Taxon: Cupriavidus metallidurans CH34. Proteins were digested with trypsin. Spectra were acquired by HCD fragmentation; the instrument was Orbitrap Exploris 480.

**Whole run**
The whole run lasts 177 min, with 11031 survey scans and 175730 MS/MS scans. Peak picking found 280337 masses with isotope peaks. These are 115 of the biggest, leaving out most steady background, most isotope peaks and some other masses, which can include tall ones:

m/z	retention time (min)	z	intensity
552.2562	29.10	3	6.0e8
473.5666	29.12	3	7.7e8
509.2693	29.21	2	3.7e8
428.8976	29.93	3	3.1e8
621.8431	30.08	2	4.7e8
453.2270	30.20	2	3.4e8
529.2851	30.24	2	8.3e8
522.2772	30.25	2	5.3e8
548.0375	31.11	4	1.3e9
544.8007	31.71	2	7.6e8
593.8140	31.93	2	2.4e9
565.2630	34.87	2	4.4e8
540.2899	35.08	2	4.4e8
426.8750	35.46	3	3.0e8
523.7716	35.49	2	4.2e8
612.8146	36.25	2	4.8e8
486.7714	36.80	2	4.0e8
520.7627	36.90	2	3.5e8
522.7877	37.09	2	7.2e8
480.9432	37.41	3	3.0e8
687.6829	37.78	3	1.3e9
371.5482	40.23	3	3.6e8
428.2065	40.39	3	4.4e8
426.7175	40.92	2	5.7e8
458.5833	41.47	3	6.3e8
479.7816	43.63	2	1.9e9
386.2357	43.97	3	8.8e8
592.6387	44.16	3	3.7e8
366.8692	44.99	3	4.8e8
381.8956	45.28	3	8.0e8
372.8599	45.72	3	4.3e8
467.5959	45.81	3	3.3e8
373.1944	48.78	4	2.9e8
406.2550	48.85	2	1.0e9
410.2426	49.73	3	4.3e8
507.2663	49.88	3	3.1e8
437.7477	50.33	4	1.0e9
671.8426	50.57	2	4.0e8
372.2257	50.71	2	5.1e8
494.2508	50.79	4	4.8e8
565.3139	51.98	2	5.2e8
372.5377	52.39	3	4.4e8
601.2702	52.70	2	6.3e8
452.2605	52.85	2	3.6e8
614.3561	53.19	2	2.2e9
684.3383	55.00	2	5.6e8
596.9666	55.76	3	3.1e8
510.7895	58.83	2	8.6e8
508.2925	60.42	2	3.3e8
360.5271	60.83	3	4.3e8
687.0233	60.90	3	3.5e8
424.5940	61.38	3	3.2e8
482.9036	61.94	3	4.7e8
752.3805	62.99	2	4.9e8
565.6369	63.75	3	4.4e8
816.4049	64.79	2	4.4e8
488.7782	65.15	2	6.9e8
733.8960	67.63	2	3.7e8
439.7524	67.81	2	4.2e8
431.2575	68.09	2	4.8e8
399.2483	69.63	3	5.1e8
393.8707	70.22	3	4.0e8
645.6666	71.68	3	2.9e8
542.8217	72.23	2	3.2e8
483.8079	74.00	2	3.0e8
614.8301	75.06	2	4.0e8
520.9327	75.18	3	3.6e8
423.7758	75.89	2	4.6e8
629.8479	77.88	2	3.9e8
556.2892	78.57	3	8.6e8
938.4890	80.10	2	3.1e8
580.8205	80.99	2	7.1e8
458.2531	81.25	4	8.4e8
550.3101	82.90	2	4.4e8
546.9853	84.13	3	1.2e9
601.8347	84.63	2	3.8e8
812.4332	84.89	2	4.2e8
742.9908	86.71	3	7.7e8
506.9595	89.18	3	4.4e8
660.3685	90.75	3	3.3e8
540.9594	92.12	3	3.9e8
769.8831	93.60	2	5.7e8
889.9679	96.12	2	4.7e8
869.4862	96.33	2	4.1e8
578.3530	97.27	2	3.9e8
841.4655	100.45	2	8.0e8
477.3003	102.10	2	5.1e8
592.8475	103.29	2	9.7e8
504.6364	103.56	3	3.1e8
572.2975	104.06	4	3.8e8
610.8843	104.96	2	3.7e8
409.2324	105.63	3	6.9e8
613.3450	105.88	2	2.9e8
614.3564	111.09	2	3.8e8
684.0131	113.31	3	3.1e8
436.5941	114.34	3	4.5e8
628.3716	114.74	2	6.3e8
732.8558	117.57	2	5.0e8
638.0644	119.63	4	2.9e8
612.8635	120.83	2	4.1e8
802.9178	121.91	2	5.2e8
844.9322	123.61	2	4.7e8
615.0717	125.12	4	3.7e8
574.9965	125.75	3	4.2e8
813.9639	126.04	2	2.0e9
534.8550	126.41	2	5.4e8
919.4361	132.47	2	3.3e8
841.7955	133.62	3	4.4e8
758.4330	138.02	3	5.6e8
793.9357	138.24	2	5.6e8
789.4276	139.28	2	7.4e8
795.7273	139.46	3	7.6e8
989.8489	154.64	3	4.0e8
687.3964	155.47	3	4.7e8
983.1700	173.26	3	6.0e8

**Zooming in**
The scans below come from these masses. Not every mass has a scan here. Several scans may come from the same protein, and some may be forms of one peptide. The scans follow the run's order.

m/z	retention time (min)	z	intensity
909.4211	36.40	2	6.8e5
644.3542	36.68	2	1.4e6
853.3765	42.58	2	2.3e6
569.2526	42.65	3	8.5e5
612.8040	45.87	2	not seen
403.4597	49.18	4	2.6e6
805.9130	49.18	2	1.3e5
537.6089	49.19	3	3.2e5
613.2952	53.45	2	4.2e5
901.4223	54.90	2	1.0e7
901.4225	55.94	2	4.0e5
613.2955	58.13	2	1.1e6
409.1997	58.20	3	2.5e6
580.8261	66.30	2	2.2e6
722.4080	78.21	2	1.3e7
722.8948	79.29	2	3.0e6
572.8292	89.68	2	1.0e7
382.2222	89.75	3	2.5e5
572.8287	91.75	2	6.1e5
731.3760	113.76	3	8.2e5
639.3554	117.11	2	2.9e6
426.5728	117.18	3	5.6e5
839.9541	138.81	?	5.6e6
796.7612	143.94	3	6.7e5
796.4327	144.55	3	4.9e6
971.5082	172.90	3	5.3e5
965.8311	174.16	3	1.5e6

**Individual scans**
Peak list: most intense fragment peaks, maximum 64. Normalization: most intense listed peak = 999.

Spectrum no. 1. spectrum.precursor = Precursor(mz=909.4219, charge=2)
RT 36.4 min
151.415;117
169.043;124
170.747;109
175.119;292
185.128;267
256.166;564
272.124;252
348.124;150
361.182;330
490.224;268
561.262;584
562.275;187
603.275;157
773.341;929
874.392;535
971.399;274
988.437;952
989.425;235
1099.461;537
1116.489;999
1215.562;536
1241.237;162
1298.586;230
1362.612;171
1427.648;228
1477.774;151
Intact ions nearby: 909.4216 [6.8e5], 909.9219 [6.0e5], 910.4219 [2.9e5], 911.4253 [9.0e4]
Ion assignments:
* 175.119 = y1
* 361.182 = y3
* 490.224 = y4
* 561.262 = y5
* 773.341 = y7
* 874.392 = y8
* 988.437 = y9
* 1116.489 = y10
* 1215.562 = y11
* 1362.612 = y12
* 185.128 = b2
* 256.166 = b3
* 603.275 = b6
* 971.399 = y9-NH3
* 1099.461 = y10-NH3
* 1427.648 = y13-CH4SO
* 272.124 = internal AAE
* 348.124 = internal AEM[Oxidation]
Interpretation: LAAAEM[Oxidation]VQNTPDAEGER - 99%

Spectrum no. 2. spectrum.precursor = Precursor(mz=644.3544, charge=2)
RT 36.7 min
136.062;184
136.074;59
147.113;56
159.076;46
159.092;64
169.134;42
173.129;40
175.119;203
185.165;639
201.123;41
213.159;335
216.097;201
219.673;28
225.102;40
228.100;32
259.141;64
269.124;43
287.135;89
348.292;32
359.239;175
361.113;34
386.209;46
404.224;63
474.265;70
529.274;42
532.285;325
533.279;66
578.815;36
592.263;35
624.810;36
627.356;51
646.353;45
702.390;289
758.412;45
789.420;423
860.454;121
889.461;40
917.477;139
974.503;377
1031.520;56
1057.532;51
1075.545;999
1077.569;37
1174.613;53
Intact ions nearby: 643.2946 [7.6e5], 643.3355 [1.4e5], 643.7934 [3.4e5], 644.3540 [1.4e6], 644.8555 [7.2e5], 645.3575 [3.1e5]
Ion assignments:
* 175.119 = y1
* 404.224 = y4
* 532.285 = y6
* 702.390 = y8
* 789.420 = y9
* 860.454 = y10
* 917.477 = y11
* 974.503 = y12
* 1075.545 = y13
* 1174.613 = y14
* 213.159 = b2
* 386.209 = y4-H2O
* 627.356 = y7-H2O
* 1057.532 = y13-H2O
* 529.274 = y13-H2O 2+
* 185.165 = a2
* 159.076 = internal TG
* 173.129 = internal VT-CO
* 201.123 = internal VT
* 216.097 = internal TGG
* 287.135 = internal TGGA
Interpretation: IVTGGASGLGAGTAR - 99%

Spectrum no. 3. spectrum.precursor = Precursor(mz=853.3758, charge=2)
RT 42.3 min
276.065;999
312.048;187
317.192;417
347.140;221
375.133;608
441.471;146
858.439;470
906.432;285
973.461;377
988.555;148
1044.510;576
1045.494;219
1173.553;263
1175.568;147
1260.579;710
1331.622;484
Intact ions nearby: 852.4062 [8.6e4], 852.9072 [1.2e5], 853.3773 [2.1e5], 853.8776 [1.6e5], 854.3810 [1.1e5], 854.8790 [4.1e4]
Ion assignments:
* 317.192 = y3
* 858.439 = y9
* 973.461 = y10
* 1044.510 = y11
* 1173.553 = y12
* 1260.579 = y13
* 1331.622 = y14
* 276.065 = b2
* 375.133 = b3
* 347.140 = a3
Interpretation: C[Carbamidomethyl]DVASEADGQAAVDAAR - 99%

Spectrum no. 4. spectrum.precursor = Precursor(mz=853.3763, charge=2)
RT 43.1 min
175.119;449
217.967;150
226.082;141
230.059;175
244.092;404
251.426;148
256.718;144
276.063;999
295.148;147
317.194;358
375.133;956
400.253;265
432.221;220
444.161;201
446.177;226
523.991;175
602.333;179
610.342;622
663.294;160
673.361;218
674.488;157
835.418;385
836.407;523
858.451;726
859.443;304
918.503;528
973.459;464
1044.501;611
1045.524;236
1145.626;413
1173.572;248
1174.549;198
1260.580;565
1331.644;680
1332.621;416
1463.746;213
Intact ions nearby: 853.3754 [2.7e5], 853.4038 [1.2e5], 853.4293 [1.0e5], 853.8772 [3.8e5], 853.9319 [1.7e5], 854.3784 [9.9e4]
The same precursor as scan 3. Shared peaks include that scan's b3, y3, y9, y10, y11, y12, y13 and y14.
Ion assignments:
* 175.119 = y1
* 317.194 = y3
* 432.221 = y4
* 602.333 = y6
* 673.361 = y7
* 858.451 = y9
* 973.459 = y10
* 1044.501 = y11
* 1173.572 = y12
* 1260.580 = y13
* 1331.644 = y14
* 276.063 = b2
* 375.133 = b3
* 446.177 = b4
* 244.092 = internal ADG
Interpretation: C[Carbamidomethyl]DVASEADGQAAVDAAR - 99%

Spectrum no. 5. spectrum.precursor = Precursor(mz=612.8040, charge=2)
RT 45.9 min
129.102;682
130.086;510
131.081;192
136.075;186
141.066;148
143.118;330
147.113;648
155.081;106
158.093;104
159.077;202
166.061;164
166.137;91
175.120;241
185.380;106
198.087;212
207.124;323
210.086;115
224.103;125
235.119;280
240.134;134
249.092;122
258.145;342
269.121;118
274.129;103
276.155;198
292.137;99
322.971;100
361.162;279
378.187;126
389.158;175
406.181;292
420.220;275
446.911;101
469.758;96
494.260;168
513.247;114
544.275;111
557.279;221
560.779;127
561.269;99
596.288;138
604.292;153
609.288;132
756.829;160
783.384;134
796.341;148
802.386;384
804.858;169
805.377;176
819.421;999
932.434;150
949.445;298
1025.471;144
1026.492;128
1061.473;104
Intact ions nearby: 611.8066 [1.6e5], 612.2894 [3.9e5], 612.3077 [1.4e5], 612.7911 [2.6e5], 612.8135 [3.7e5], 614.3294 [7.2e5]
Ion assignments:
* 147.113 = y1
* 276.155 = y2
* 494.260 = y4
* 609.288 = y5
* 819.421 = y7
* 269.121 = b3
* 406.181 = b4
* 802.386 = b8
* 949.445 = b9
* 129.102 = y1-H2O
* 130.086 = y1-NH3
* 258.145 = y2-H2O
* 389.158 = b4-NH3
* 932.434 = b9-NH3
* 1061.473 = b10-NH3
* 378.187 = a4
* 604.292 = precursor-NH3 2+
* 155.081 = internal GP
* 207.124 = internal PH-CO
* 235.119 = internal PH
* 292.137 = internal GPH
* 544.275 = internal PLDAF
Interpretation: NGPHPLDAFEK - 99%

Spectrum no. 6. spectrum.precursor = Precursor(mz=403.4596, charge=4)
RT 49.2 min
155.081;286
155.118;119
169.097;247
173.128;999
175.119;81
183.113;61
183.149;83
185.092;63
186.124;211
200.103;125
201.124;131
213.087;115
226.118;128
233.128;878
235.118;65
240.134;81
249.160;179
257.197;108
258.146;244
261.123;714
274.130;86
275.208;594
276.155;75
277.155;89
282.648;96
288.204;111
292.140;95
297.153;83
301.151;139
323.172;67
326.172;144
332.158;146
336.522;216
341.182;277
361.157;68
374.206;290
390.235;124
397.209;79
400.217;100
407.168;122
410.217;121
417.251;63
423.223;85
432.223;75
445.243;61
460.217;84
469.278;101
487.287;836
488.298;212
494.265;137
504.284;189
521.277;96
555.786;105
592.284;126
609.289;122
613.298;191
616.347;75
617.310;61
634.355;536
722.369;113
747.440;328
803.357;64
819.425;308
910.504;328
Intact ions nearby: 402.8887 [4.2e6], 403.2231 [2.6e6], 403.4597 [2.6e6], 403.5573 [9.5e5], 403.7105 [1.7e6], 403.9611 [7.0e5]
Relative to scan 5, the neutral mass is about 386.22 Da heavier. Shared peaks include that scan's y2, y4, y5 and y7.
Ion assignments:
* 276.155 = y2
* 423.223 = y3
* 494.265 = y4
* 609.289 = y5
* 722.369 = y6
* 819.425 = y7
* 410.217 = y7 2+
* 555.786 = y10 2+
* 613.298 = y11 2+
* 201.124 = b2
* 258.146 = b3
* 297.153 = b9 3+
* 183.113 = b2-H2O
* 240.134 = b3-H2O
* 173.128 = a2
* 292.140 = internal GPH
* 301.151 = internal GKN[Deamidated]
* 326.172 = internal PLD
* 397.209 = internal PLDA
* 400.217 = internal VGKN[Deamidated]
* 407.168 = internal N[Deamidated]GPH
Interpretation: TVGKN[Deamidated]GPHPLDAFEK - 95%

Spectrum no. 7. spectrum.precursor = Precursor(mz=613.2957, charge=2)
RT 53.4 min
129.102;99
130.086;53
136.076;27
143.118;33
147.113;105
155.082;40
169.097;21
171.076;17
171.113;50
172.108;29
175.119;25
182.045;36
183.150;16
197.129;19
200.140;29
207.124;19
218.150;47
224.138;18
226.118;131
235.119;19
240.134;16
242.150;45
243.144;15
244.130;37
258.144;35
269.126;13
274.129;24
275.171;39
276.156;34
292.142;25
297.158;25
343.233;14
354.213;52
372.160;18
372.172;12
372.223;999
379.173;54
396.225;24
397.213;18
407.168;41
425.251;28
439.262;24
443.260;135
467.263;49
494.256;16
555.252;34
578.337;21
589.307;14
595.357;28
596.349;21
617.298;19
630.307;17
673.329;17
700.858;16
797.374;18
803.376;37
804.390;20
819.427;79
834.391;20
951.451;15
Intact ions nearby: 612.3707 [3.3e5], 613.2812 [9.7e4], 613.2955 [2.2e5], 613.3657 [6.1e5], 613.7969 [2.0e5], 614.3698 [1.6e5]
Compared with scan 5, this peptide measures about 0.98 Da heavier. The peaks in common include that scan's y1, y2, y4 and y7. Shifted by that mass: scan 5's b4 to 407.168, b8 to 803.376.
Ion assignments:
* 147.113 = y1
* 276.156 = y2
* 494.256 = y4
* 819.427 = y7
* 407.168 = b4
* 617.298 = b6
* 803.376 = b8
* 129.102 = y1-H2O
* 130.086 = y1-NH3
* 258.144 = y2-H2O
* 379.173 = a4
* 589.307 = a6
Interpretation: N[Deamidated]GPHPLDAFEK - 75%

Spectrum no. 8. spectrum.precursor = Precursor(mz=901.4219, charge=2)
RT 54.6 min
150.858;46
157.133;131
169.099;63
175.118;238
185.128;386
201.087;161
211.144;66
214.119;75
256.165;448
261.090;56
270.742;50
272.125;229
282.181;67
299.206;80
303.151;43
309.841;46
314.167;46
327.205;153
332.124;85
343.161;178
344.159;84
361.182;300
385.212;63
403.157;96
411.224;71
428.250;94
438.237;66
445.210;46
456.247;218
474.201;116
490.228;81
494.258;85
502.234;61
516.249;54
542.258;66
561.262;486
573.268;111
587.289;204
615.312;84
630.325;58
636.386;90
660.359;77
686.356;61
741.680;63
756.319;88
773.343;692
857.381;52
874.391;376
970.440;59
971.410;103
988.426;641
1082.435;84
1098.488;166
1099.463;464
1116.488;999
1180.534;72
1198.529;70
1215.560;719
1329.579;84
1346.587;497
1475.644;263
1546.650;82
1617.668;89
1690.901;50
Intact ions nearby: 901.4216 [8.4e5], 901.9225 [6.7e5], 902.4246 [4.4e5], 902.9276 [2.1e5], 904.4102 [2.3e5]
Compared with scan 1, the neutral mass is about 16.00 Da lighter. The peaks in common include scan 1's y3, y4, y5, y7, y8, y9, y10 and y11. Moved by the same mass: scan 1's b6 to 587.289, y12 to 1346.587.
Ion assignments:
* 175.118 = y1
* 361.182 = y3
* 490.228 = y4
* 561.262 = y5
* 773.343 = y7
* 874.391 = y8
* 988.426 = y9
* 1116.488 = y10
* 1215.560 = y11
* 1346.587 = y12
* 1475.644 = y13
* 1546.650 = y14
* 185.128 = b2
* 256.165 = b3
* 327.205 = b4
* 456.247 = b5
* 587.289 = b6
* 686.356 = b7
* 344.159 = y3-NH3
* 756.319 = y7-NH3
* 970.440 = y9-H2O
* 971.410 = y9-NH3
* 1098.488 = y10-H2O
* 1099.463 = y10-NH3
* 1198.529 = y11-NH3
* 1329.579 = y12-NH3
* 438.237 = b5-H2O
* 157.133 = a2
* 299.206 = a4
* 428.250 = a5
* 201.087 = internal AE
* 214.119 = internal AAA
* 261.090 = internal EM
* 272.125 = internal AAE
* 343.161 = internal AAAE
Interpretation: LAAAEMVQNTPDAEGER - 99%

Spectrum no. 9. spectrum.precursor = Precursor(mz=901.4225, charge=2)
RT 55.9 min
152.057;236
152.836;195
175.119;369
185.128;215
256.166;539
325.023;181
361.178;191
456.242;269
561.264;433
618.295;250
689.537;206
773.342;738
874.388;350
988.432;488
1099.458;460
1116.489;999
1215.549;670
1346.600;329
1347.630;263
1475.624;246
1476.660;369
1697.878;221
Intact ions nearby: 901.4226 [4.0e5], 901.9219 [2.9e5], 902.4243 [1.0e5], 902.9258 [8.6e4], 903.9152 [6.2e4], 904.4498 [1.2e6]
Same precursor as scan 8. The peaks in common include that scan's y1, y5, y7, y8, y9, y10, y11 and y12.
Ion assignments:
* 175.119 = y1
* 561.264 = y5
* 773.342 = y7
* 874.388 = y8
* 988.432 = y9
* 1116.489 = y10
* 1215.549 = y11
* 1346.600 = y12
* 185.128 = b2
* 256.166 = b3
* 456.242 = b5
* 1099.458 = y10-NH3
Interpretation: LAAAEMVQNTPDAEGER - 99%

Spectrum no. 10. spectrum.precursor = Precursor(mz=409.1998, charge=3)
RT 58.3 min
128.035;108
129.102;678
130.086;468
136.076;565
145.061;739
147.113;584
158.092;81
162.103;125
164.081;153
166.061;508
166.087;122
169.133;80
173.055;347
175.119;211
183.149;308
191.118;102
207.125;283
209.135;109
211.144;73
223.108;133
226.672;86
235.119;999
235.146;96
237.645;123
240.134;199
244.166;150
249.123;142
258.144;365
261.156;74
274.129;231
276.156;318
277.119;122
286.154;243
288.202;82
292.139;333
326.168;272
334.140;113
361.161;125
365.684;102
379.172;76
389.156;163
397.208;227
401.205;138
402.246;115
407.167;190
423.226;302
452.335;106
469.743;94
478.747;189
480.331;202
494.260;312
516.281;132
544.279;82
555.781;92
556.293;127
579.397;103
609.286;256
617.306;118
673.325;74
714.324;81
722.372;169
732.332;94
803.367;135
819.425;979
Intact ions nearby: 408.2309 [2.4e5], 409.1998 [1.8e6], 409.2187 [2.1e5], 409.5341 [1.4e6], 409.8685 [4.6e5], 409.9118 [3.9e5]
Against scan 5, this peptide measures about 0.98 Da heavier. The peaks in common include scan 5's y1, y2, y4, y5 and y7. Shifted by that mass: that scan's b4 to 407.167, b8 to 803.367.
Ion assignments:
* 147.113 = y1
* 276.156 = y2
* 423.226 = y3
* 494.260 = y4
* 609.286 = y5
* 722.372 = y6
* 819.425 = y7
* 478.747 = y8 2+
* 555.781 = y10 2+
* 173.055 = b2
* 407.167 = b4
* 617.306 = b6
* 732.332 = b7
* 803.367 = b8
* 129.102 = y1-H2O
* 130.086 = y1-NH3
* 258.144 = y2-H2O
* 469.743 = y8-H2O 2+
* 389.156 = b4-H2O
* 714.324 = b7-H2O
* 145.061 = a2
* 379.172 = a4
* 183.149 = internal PL-CO
* 207.125 = internal PH-CO
* 211.144 = internal PL
* 235.119 = internal PH
* 249.123 = internal FE-CO
* 277.119 = internal FE
* 292.139 = internal GPH
* 326.168 = internal PLD
* 334.140 = internal DAF
* 397.208 = internal PLDA
* 544.279 = internal PLDAF
Interpretation: N[Deamidated]GPHPLDAFEK - 99%

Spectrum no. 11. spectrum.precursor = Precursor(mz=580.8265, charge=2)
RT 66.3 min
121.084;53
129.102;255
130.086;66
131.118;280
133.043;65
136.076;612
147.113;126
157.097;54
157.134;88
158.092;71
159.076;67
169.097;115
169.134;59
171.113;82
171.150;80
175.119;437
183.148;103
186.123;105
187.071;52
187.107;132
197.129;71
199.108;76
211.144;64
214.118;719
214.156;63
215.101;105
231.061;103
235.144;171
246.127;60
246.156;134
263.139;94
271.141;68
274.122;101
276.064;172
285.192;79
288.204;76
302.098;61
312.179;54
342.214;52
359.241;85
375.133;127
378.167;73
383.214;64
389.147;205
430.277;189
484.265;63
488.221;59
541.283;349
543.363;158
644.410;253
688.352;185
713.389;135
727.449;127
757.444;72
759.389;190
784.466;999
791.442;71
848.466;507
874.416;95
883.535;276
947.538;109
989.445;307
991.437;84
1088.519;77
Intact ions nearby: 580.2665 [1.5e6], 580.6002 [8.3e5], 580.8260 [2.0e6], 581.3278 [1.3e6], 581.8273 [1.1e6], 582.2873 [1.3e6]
Ion assignments:
* 175.119 = y1
* 246.156 = y2
* 359.241 = y3
* 430.277 = y4
* 543.363 = y5
* 644.410 = y6
* 791.442 = y7
* 848.466 = y8
* 947.538 = y9
* 214.118 = b3
* 158.092 = y1-NH3
* 342.214 = y3-NH3
* 727.449 = y7-CH4SO
* 784.466 = y8-CH4SO
* 883.535 = y9-CH4SO
* 186.123 = a3
Interpretation: GGVVGM[Oxidation]TLAIAR - 99%

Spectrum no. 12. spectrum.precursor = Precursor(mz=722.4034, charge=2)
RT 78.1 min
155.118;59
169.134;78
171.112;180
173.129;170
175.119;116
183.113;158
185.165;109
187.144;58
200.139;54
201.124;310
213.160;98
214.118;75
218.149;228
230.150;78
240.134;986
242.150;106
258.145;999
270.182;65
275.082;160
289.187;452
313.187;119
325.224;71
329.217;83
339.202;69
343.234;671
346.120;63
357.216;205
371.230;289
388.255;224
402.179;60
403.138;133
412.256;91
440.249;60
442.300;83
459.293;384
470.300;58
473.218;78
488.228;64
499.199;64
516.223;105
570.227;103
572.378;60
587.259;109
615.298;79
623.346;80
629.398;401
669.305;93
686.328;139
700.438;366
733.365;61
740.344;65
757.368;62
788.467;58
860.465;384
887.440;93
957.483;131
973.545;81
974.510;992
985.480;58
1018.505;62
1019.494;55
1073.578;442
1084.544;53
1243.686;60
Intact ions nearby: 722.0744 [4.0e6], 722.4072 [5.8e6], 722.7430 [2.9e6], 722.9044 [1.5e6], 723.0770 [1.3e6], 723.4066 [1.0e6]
Ion assignments:
* 218.149 = y2
* 289.187 = y3
* 388.255 = y4
* 459.293 = y5
* 572.378 = y6
* 629.398 = y7
* 700.438 = y8
* 860.465 = y9
* 974.510 = y10
* 1073.578 = y11
* 1243.686 = y13
* 201.124 = b2
* 258.145 = b3
* 371.230 = b4
* 470.300 = b5
* 200.139 = y2-H2O
* 957.483 = y10-NH3
* 183.113 = b2-H2O
* 240.134 = b3-H2O
* 173.129 = a2
* 230.150 = a3
* 343.234 = a4
* 442.300 = a5
* 171.112 = internal GL
* 185.165 = internal LV-CO
* 213.160 = internal LV
* 214.118 = internal VN
* 242.150 = internal AGI
* 270.182 = internal GLV
* 275.082 = internal NC[Carbamidomethyl]
* 313.187 = internal AGIA
* 346.120 = internal NC[Carbamidomethyl]A
* 357.216 = internal SGLV
* 402.179 = internal C[Carbamidomethyl]AGI
* 403.138 = internal NC[Carbamidomethyl]AG
Interpretation: LSGLVNC[Carbamidomethyl]AGIAVAAK - 99%

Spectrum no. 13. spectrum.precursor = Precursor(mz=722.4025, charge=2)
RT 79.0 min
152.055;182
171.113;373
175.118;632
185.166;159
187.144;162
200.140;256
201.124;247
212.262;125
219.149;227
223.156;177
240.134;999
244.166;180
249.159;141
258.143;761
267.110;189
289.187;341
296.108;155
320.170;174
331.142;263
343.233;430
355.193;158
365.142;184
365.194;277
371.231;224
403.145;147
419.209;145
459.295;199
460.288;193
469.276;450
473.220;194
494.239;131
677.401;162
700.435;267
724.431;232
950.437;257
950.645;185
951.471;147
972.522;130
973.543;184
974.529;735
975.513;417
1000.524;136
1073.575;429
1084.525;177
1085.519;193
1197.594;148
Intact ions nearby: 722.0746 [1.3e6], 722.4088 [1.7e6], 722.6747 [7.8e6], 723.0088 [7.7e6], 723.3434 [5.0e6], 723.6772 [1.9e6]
The same precursor as scan 12. The peaks in common include scan 12's b2, b3, b4, y3, y5, y8 and y11.
Ion assignments:
* 289.187 = y3
* 459.295 = y5
* 700.435 = y8
* 1073.575 = y11
* 201.124 = b2
* 258.143 = b3
* 371.231 = b4
* 200.140 = y2-H2O
* 240.134 = b3-H2O
* 343.233 = a4
Interpretation: LSGLVNC[Carbamidomethyl]AGIAVAAK - 90%

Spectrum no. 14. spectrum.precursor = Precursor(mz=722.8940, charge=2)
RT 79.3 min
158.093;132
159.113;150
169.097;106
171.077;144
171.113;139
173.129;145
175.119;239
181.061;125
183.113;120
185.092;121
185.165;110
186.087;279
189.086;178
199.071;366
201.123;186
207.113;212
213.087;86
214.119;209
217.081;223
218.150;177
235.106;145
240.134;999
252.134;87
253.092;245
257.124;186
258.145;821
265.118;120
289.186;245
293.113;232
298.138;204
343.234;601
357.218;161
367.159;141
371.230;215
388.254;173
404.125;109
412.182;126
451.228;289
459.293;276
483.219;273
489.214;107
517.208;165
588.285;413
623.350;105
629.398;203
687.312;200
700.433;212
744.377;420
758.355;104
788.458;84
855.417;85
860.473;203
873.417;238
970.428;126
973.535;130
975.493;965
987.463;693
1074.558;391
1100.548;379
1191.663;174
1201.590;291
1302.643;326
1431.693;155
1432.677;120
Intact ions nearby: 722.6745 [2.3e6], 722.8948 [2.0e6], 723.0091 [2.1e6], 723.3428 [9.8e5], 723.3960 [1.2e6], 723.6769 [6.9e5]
Relative to scan 12, this peptide measures about 0.98 Da heavier. Shared peaks include that scan's b4, y2, y3, y4, y5, y7, y8 and y9. Shifted by that mass: scan 12's y10 to 975.493, y11 to 1074.558.
Ion assignments:
* 218.150 = y2
* 289.186 = y3
* 388.254 = y4
* 459.293 = y5
* 629.398 = y7
* 700.433 = y8
* 860.473 = y9
* 975.493 = y10
* 1074.558 = y11
* 201.123 = b2
* 258.145 = b3
* 371.230 = b4
* 873.417 = b9
* 183.113 = b2-H2O
* 240.134 = b3-H2O
* 173.129 = a2
* 343.234 = a4
* 404.125 = internal N[Deamidated]C[Carbamidomethyl]AG
Interpretation: LSGLVN[Deamidated]C[Carbamidomethyl]AGIAVAAK - 99%

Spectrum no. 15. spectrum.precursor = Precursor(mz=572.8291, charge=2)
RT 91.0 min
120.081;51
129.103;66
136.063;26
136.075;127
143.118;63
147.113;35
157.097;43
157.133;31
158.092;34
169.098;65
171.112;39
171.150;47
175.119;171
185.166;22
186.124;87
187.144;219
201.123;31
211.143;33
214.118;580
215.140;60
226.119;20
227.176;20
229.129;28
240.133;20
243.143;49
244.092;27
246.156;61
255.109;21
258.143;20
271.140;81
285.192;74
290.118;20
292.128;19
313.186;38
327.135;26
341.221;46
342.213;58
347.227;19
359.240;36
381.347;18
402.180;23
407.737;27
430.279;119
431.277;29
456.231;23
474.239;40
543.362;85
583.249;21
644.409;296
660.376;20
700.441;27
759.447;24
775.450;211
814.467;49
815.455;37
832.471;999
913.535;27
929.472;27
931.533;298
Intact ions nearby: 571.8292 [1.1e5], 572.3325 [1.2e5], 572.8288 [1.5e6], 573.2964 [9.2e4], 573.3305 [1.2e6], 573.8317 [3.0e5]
Against scan 11, this peptide measures about 15.99 Da lighter. Recurring here: that scan's b3, y1, y2, y3, y4, y5 and y6. Shifted by that mass: scan 11's y7 to 775.450, y8 to 832.471, y9 to 931.533.
Ion assignments:
* 175.119 = y1
* 246.156 = y2
* 359.240 = y3
* 430.279 = y4
* 543.362 = y5
* 644.409 = y6
* 775.450 = y7
* 832.471 = y8
* 931.533 = y9
* 214.118 = b3
* 313.186 = b4
* 158.092 = y1-NH3
* 229.129 = y2-NH3
* 342.213 = y3-NH3
* 814.467 = y8-H2O
* 407.737 = y8-H2O 2+
* 913.535 = y9-H2O
* 186.124 = a3
* 285.192 = a4
* 129.103 = internal GV-CO
* 157.097 = internal GV
* 187.144 = internal TL-CO
* 215.140 = internal TL
* 290.118 = internal GMT
Interpretation: GGVVGMTLAIAR - 99%

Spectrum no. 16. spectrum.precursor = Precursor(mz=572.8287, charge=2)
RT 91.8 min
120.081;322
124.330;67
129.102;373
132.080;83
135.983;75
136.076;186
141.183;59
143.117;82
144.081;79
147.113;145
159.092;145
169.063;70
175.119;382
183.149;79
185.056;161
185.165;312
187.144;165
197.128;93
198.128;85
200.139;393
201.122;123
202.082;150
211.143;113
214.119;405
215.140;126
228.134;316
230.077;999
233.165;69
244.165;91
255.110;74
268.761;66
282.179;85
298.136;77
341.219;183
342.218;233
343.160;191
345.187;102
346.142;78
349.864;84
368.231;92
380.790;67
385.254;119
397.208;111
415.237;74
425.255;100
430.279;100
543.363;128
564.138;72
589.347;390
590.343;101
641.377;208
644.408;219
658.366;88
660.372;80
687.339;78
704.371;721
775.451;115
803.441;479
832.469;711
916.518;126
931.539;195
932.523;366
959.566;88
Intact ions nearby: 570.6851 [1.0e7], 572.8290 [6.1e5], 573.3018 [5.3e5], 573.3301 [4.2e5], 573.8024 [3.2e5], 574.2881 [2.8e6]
Same precursor as scan 15. Recurring here: scan 15's b3, y1, y4, y5, y6, y7, y8 and y9.
Ion assignments:
* 175.119 = y1
* 430.279 = y4
* 543.363 = y5
* 644.408 = y6
* 775.451 = y7
* 832.469 = y8
* 931.539 = y9
* 214.119 = b3
* 342.218 = y3-NH3
Interpretation: GGVVGMTLAIAR - 99%

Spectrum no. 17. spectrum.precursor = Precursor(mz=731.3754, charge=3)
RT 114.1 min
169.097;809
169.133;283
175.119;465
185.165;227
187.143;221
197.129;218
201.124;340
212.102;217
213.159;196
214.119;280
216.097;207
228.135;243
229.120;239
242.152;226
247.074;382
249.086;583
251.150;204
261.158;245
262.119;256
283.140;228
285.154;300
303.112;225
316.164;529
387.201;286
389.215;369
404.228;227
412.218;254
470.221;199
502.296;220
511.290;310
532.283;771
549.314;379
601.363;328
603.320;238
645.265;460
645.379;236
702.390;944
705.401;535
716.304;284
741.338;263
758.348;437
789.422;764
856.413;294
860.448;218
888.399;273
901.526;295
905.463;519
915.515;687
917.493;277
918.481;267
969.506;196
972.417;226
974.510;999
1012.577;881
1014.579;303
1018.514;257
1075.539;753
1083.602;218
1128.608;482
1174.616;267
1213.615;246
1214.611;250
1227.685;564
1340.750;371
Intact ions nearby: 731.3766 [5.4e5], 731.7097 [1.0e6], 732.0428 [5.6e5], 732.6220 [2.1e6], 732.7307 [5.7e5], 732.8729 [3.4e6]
Compared with scan 2, the neutral mass is about 904.41 Da heavier. Recurring here: that scan's y6, y8, y9, y10, y11, y12, y13 and y14.
Ion assignments:
* 175.119 = y1
* 404.228 = y4
* 532.283 = y6
* 645.379 = y7
* 702.390 = y8
* 789.422 = y9
* 860.448 = y10
* 917.493 = y11
* 974.510 = y12
* 1075.539 = y13
* 1174.616 = y14
* 247.074 = b2
* 758.348 = b7
* 1018.514 = b9
* 387.201 = y4-NH3
* 741.338 = b7-NH3
* 888.399 = b8-NH3
* 216.097 = internal TGG
* 228.135 = internal GLG
* 242.152 = internal LGA
Interpretation: MDIQGNVFIVTGGASGLGAGTAR - 99%

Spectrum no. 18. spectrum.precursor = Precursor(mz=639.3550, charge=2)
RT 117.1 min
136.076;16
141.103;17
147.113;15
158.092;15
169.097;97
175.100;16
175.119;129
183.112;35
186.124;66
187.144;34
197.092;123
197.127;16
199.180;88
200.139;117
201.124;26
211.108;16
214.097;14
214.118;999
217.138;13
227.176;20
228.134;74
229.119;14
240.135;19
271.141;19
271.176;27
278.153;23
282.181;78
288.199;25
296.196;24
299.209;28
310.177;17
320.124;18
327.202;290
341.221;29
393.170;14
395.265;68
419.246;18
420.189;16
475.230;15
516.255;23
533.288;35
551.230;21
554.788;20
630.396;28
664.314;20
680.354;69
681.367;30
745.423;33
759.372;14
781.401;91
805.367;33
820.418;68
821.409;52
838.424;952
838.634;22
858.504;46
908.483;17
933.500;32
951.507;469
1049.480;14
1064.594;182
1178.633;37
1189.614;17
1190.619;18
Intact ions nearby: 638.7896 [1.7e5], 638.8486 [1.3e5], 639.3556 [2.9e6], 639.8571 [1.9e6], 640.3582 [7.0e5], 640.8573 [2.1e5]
Ion assignments:
* 175.119 = y1
* 288.199 = y2
* 419.246 = y3
* 533.288 = y4
* 680.354 = y5
* 781.401 = y6
* 838.424 = y7
* 951.507 = y8
* 1064.594 = y9
* 1178.633 = y10
* 214.118 = b2
* 327.202 = b3
* 745.423 = b7
* 158.092 = y1-NH3
* 271.176 = y2-NH3
* 516.255 = y4-NH3
* 820.418 = y7-H2O
* 933.500 = y8-H2O
* 197.092 = b2-NH3
* 310.177 = b3-NH3
* 186.124 = a2
* 299.209 = a3
* 199.180 = internal LI-CO
* 200.139 = internal NL-CO
* 227.176 = internal LI
* 228.134 = internal NL
* 341.221 = internal NLI
* 420.189 = internal GTFN
Interpretation: VNLIGTFNMIR - 99%

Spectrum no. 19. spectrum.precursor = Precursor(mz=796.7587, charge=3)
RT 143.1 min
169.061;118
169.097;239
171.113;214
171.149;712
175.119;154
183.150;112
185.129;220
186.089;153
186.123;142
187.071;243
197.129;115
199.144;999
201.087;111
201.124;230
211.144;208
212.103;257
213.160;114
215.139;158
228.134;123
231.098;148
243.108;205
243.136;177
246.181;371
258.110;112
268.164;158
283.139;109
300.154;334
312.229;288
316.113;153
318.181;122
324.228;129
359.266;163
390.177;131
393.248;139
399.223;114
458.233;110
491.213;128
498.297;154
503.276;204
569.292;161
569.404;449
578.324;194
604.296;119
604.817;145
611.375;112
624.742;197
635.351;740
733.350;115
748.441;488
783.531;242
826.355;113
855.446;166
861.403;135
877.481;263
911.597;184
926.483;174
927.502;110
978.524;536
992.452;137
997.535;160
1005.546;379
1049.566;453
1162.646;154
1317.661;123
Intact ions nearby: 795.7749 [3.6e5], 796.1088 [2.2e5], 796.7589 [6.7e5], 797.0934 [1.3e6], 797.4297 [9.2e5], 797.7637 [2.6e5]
Ion assignments:
* 246.181 = y2
* 393.248 = y3
* 197.129 = y3 2+
* 578.324 = y5
* 635.351 = y6
* 318.181 = y6 2+
* 748.441 = y7
* 877.481 = y8
* 978.524 = y9
* 1049.566 = y10
* 1162.646 = y11
* 199.144 = b2
* 312.229 = b3
* 498.297 = b5
* 611.375 = b6
* 855.446 = b8
* 926.483 = b9
* 997.535 = b10
* 171.149 = a2
* 171.113 = internal LG
* 185.129 = internal IA
* 186.089 = internal GQ
* 187.071 = internal AD
* 201.087 = internal EA
* 213.160 = internal VI
* 215.139 = internal EL-CO
* 228.134 = internal LGG
* 231.098 = internal TE
* 243.108 = internal GGQ
* 243.136 = internal EL
* 300.154 = internal IAD
* 316.113 = internal N[Deamidated]EA
* 390.177 = internal GGQF
* 399.223 = internal VIAD
Interpretation: VVIADLN[Deamidated]EAAGTALATELGGQFVK - 95%

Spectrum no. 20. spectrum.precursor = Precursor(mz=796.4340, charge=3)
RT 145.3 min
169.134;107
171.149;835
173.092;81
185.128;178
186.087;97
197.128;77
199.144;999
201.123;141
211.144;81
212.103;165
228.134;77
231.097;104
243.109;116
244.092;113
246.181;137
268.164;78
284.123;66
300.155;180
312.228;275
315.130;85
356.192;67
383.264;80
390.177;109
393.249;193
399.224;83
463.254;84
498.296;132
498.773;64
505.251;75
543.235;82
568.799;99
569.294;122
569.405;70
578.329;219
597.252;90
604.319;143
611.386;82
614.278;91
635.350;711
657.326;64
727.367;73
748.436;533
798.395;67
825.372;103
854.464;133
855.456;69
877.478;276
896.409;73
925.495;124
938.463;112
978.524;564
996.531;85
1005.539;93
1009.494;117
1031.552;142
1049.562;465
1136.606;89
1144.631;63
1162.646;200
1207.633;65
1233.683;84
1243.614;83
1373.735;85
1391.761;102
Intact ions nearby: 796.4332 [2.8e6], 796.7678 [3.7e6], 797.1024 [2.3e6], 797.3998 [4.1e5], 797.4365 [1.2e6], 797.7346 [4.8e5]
Compared with scan 19, this peptide measures about 0.97 Da lighter. Recurring here: that scan's y3 2+, y5, y6, y7, y8, y9, y10 and y11. Shifted by that mass: that scan's b8 to 854.464, b9 to 925.495.
Ion assignments:
* 246.181 = y2
* 393.249 = y3
* 197.128 = y3 2+
* 578.329 = y5
* 635.350 = y6
* 748.436 = y7
* 877.478 = y8
* 978.524 = y9
* 1049.562 = y10
* 1162.646 = y11
* 1233.683 = y12
* 1391.761 = y14
* 199.144 = b2
* 312.228 = b3
* 383.264 = b4
* 498.296 = b5
* 854.464 = b8
* 925.495 = b9
* 996.531 = b10
* 1031.552 = y10-H2O
* 1373.735 = y14-H2O
* 1207.633 = b13-H2O
* 171.149 = a2
* 173.092 = internal TA
* 185.128 = internal IA
* 186.087 = internal GQ
* 228.134 = internal LN
* 231.097 = internal TE
* 243.109 = internal GGQ
* 244.092 = internal NE
* 300.155 = internal IAD
* 315.130 = internal NEA
* 356.192 = internal LGGQ
* 390.177 = internal GGQF
* 399.224 = internal VIAD
Interpretation: VVIADLNEAAGTALATELGGQFVK - 99%

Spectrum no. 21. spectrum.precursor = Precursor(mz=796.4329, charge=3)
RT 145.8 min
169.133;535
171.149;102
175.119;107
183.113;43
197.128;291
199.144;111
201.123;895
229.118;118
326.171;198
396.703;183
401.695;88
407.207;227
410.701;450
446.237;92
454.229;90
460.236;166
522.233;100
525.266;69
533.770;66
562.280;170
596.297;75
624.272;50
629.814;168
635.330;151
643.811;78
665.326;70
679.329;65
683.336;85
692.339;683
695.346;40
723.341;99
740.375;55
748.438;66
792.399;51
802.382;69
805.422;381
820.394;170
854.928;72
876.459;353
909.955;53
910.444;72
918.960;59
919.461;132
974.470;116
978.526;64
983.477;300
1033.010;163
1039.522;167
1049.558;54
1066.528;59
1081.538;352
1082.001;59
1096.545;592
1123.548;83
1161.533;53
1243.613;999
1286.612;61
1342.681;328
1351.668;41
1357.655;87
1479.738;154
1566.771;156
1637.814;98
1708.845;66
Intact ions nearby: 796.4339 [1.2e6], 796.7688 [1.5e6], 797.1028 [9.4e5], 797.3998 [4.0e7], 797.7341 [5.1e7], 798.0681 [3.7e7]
Same precursor as scan 20. The peaks in common include scan 20's b2, y3 2+, y7, y9 and y10.
Ion assignments:
* 197.128 = y3 2+
* 748.438 = y7
* 978.526 = y9
* 1049.558 = y10
* 199.144 = b2
* 171.149 = a2
Interpretation: VVIADLNEAAGTALATELGGQFVK - 60%

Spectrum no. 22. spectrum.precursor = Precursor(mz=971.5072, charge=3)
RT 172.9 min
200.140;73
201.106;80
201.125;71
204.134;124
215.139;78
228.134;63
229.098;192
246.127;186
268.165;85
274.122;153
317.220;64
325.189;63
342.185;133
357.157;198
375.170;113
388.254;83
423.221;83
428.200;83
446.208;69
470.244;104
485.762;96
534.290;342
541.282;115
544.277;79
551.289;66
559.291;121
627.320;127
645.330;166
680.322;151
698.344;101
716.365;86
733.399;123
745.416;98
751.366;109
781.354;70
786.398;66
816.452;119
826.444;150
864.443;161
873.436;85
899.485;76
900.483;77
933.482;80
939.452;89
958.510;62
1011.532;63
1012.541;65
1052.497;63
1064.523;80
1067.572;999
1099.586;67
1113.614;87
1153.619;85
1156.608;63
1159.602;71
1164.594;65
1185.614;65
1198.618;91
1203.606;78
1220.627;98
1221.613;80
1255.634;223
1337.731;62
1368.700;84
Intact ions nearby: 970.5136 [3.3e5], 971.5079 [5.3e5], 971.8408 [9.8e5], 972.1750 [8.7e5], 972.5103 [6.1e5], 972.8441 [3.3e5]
Ion assignments:
* 204.134 = y2
* 317.220 = y3
* 388.254 = y4
* 485.762 = y9 2+
* 1067.572 = y10
* 534.290 = y10 2+
* 1198.618 = y11
* 1255.634 = y12
* 274.122 = b2
* 375.170 = b3
* 559.291 = b5
* 826.444 = b8
* 1203.606 = b11
* 357.157 = b3-H2O
* 470.244 = b4-H2O
* 541.282 = b5-H2O
* 246.127 = a2
* 200.140 = internal VQ-CO
* 201.106 = internal PM-CO
* 215.139 = internal LT
* 228.134 = internal VQ
* 229.098 = internal PM
* 268.165 = internal PGL
* 342.185 = internal PML
* 423.221 = internal PPEV
* 544.277 = internal PGLFE
* 680.322 = internal PPEVQE
Interpretation: C[Carbamidomethyl]LTIAPGLFETPMLLGMPPEVQEALGK - 99%

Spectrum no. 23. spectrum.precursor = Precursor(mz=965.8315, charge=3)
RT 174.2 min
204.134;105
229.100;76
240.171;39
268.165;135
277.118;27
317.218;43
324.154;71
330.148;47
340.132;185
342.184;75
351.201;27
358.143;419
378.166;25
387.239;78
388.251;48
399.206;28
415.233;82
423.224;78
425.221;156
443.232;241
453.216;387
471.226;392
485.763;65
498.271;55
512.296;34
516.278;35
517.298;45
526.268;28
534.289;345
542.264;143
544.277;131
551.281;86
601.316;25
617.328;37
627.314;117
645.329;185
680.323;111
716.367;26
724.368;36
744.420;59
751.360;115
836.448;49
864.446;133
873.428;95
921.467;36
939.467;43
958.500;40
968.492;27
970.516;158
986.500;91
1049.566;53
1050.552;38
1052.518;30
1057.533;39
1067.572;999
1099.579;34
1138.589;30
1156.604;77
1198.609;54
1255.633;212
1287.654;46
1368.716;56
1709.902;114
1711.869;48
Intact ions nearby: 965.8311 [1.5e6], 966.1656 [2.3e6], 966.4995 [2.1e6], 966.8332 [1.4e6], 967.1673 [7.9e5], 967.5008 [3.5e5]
Relative to scan 22, the neutral mass is about 17.03 Da lighter. The peaks in common include scan 22's y2, y3, y4, y9 2+, y10, y10 2+, y11 and y12. Moved by the same mass: that scan's b3 to 358.143, b5 to 542.264.
Ion assignments:
* 204.134 = y2
* 317.218 = y3
* 388.251 = y4
* 517.298 = y5
* 744.420 = y7
* 970.516 = y9
* 485.763 = y9 2+
* 1067.572 = y10
* 534.289 = y10 2+
* 1198.609 = y11
* 1255.633 = y12
* 1368.716 = y13
* 1709.902 = y16
* 358.143 = b3
* 471.226 = b4
* 542.264 = b5
* 1049.566 = y10-H2O
* 1050.552 = y10-NH3
* 340.132 = b3-H2O
* 453.216 = b4-H2O
* 229.100 = a2
* 330.148 = a3
* 443.232 = a4
* 268.165 = internal PGL
* 277.118 = internal FE
* 324.154 = internal PPE
* 342.184 = internal PML
* 378.166 = internal FET
* 399.206 = internal LGMP
* 415.233 = internal PGLF
* 423.224 = internal PPEV
* 544.277 = internal PGLFE
* 551.281 = internal PPEVQ
* 680.323 = internal PPEVQE
Interpretation: C[Pyro-carbamidomethyl]LTIAPGLFETPMLLGMPPEVQEALGK - 70%

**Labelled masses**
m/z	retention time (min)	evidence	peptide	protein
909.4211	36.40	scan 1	LAAAEM[Oxidation]VQNTPDAEGER	Short-chain alcohol dehydrogenase/3-hydroxyacyl-CoA dehydrogenase (Q1LR09)
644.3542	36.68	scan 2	IVTGGASGLGAGTAR	Short-chain alcohol dehydrogenase/3-hydroxyacyl-CoA dehydrogenase (Q1LR09)
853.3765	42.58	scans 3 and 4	C[Carbamidomethyl]DVASEADGQAAVDAAR	Short-chain alcohol dehydrogenase/3-hydroxyacyl-CoA dehydrogenase (Q1LR09)
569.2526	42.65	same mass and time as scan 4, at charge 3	C[Carbamidomethyl]DVASEADGQAAVDAAR	Short-chain alcohol dehydrogenase/3-hydroxyacyl-CoA dehydrogenase (Q1LR09)
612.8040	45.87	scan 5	NGPHPLDAFEK	Short-chain alcohol dehydrogenase/3-hydroxyacyl-CoA dehydrogenase (Q1LR09)
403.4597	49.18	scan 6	TVGKN[Deamidated]GPHPLDAFEK	Short-chain alcohol dehydrogenase/3-hydroxyacyl-CoA dehydrogenase (Q1LR09)
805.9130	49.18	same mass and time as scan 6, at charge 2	TVGKN[Deamidated]GPHPLDAFEK	Short-chain alcohol dehydrogenase/3-hydroxyacyl-CoA dehydrogenase (Q1LR09)
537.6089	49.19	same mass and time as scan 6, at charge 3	TVGKN[Deamidated]GPHPLDAFEK	Short-chain alcohol dehydrogenase/3-hydroxyacyl-CoA dehydrogenase (Q1LR09)
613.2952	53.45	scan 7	N[Deamidated]GPHPLDAFEK (uncertain)	Short-chain alcohol dehydrogenase/3-hydroxyacyl-CoA dehydrogenase (Q1LR09), if the peptide is right
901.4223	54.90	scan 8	LAAAEMVQNTPDAEGER	Short-chain alcohol dehydrogenase/3-hydroxyacyl-CoA dehydrogenase (Q1LR09)
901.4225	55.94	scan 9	LAAAEMVQNTPDAEGER	Short-chain alcohol dehydrogenase/3-hydroxyacyl-CoA dehydrogenase (Q1LR09)
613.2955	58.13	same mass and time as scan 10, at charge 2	N[Deamidated]GPHPLDAFEK	Short-chain alcohol dehydrogenase/3-hydroxyacyl-CoA dehydrogenase (Q1LR09)
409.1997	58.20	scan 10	N[Deamidated]GPHPLDAFEK	Short-chain alcohol dehydrogenase/3-hydroxyacyl-CoA dehydrogenase (Q1LR09)
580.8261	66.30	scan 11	GGVVGM[Oxidation]TLAIAR	Short-chain alcohol dehydrogenase/3-hydroxyacyl-CoA dehydrogenase (Q1LR09)
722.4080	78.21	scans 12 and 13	LSGLVNC[Carbamidomethyl]AGIAVAAK	Short-chain alcohol dehydrogenase/3-hydroxyacyl-CoA dehydrogenase (Q1LR09)
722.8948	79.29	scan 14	LSGLVN[Deamidated]C[Carbamidomethyl]AGIAVAAK	Short-chain alcohol dehydrogenase/3-hydroxyacyl-CoA dehydrogenase (Q1LR09)
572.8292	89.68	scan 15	GGVVGMTLAIAR	Short-chain alcohol dehydrogenase/3-hydroxyacyl-CoA dehydrogenase (Q1LR09)
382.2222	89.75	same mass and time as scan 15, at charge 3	GGVVGMTLAIAR	Short-chain alcohol dehydrogenase/3-hydroxyacyl-CoA dehydrogenase (Q1LR09)
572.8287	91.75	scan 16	GGVVGMTLAIAR	Short-chain alcohol dehydrogenase/3-hydroxyacyl-CoA dehydrogenase (Q1LR09)
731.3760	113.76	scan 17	MDIQGNVFIVTGGASGLGAGTAR	Short-chain alcohol dehydrogenase/3-hydroxyacyl-CoA dehydrogenase (Q1LR09)
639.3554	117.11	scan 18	VNLIGTFNMIR	Short-chain alcohol dehydrogenase/3-hydroxyacyl-CoA dehydrogenase (Q1LR09)
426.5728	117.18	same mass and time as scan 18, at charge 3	VNLIGTFNMIR	Short-chain alcohol dehydrogenase/3-hydroxyacyl-CoA dehydrogenase (Q1LR09)
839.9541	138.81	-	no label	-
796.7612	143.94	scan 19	VVIADLN[Deamidated]EAAGTALATELGGQFVK	Short-chain alcohol dehydrogenase/3-hydroxyacyl-CoA dehydrogenase (Q1LR09)
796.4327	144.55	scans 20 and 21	VVIADLNEAAGTALATELGGQFVK	Short-chain alcohol dehydrogenase/3-hydroxyacyl-CoA dehydrogenase (Q1LR09)
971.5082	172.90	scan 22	C[Carbamidomethyl]LTIAPGLFETPMLLGMPPEVQEALGK	Short-chain alcohol dehydrogenase/3-hydroxyacyl-CoA dehydrogenase (Q1LR09)
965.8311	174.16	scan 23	C[Pyro-carbamidomethyl]LTIAPGLFETPMLLGMPPEVQEALGK (uncertain)	Short-chain alcohol dehydrogenase/3-hydroxyacyl-CoA dehydrogenase (Q1LR09), if the peptide is right

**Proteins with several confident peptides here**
- Scans 1, 2, 3, 4, 5, 6, 8, 9, 10, 11, 12, 13, 14, 15, 16, 17, 18, 19, 20 and 22: 11 peptides of Short-chain alcohol dehydrogenase/3-hydroxyacyl-CoA dehydrogenase (Rmet_0531, Q1LR09). These scans cover residues 1-23, 32-72, 77-106, 110-137, 163-174 and 183-209 of its 252 residues. Scans 7, 21 and 23 may belong here too.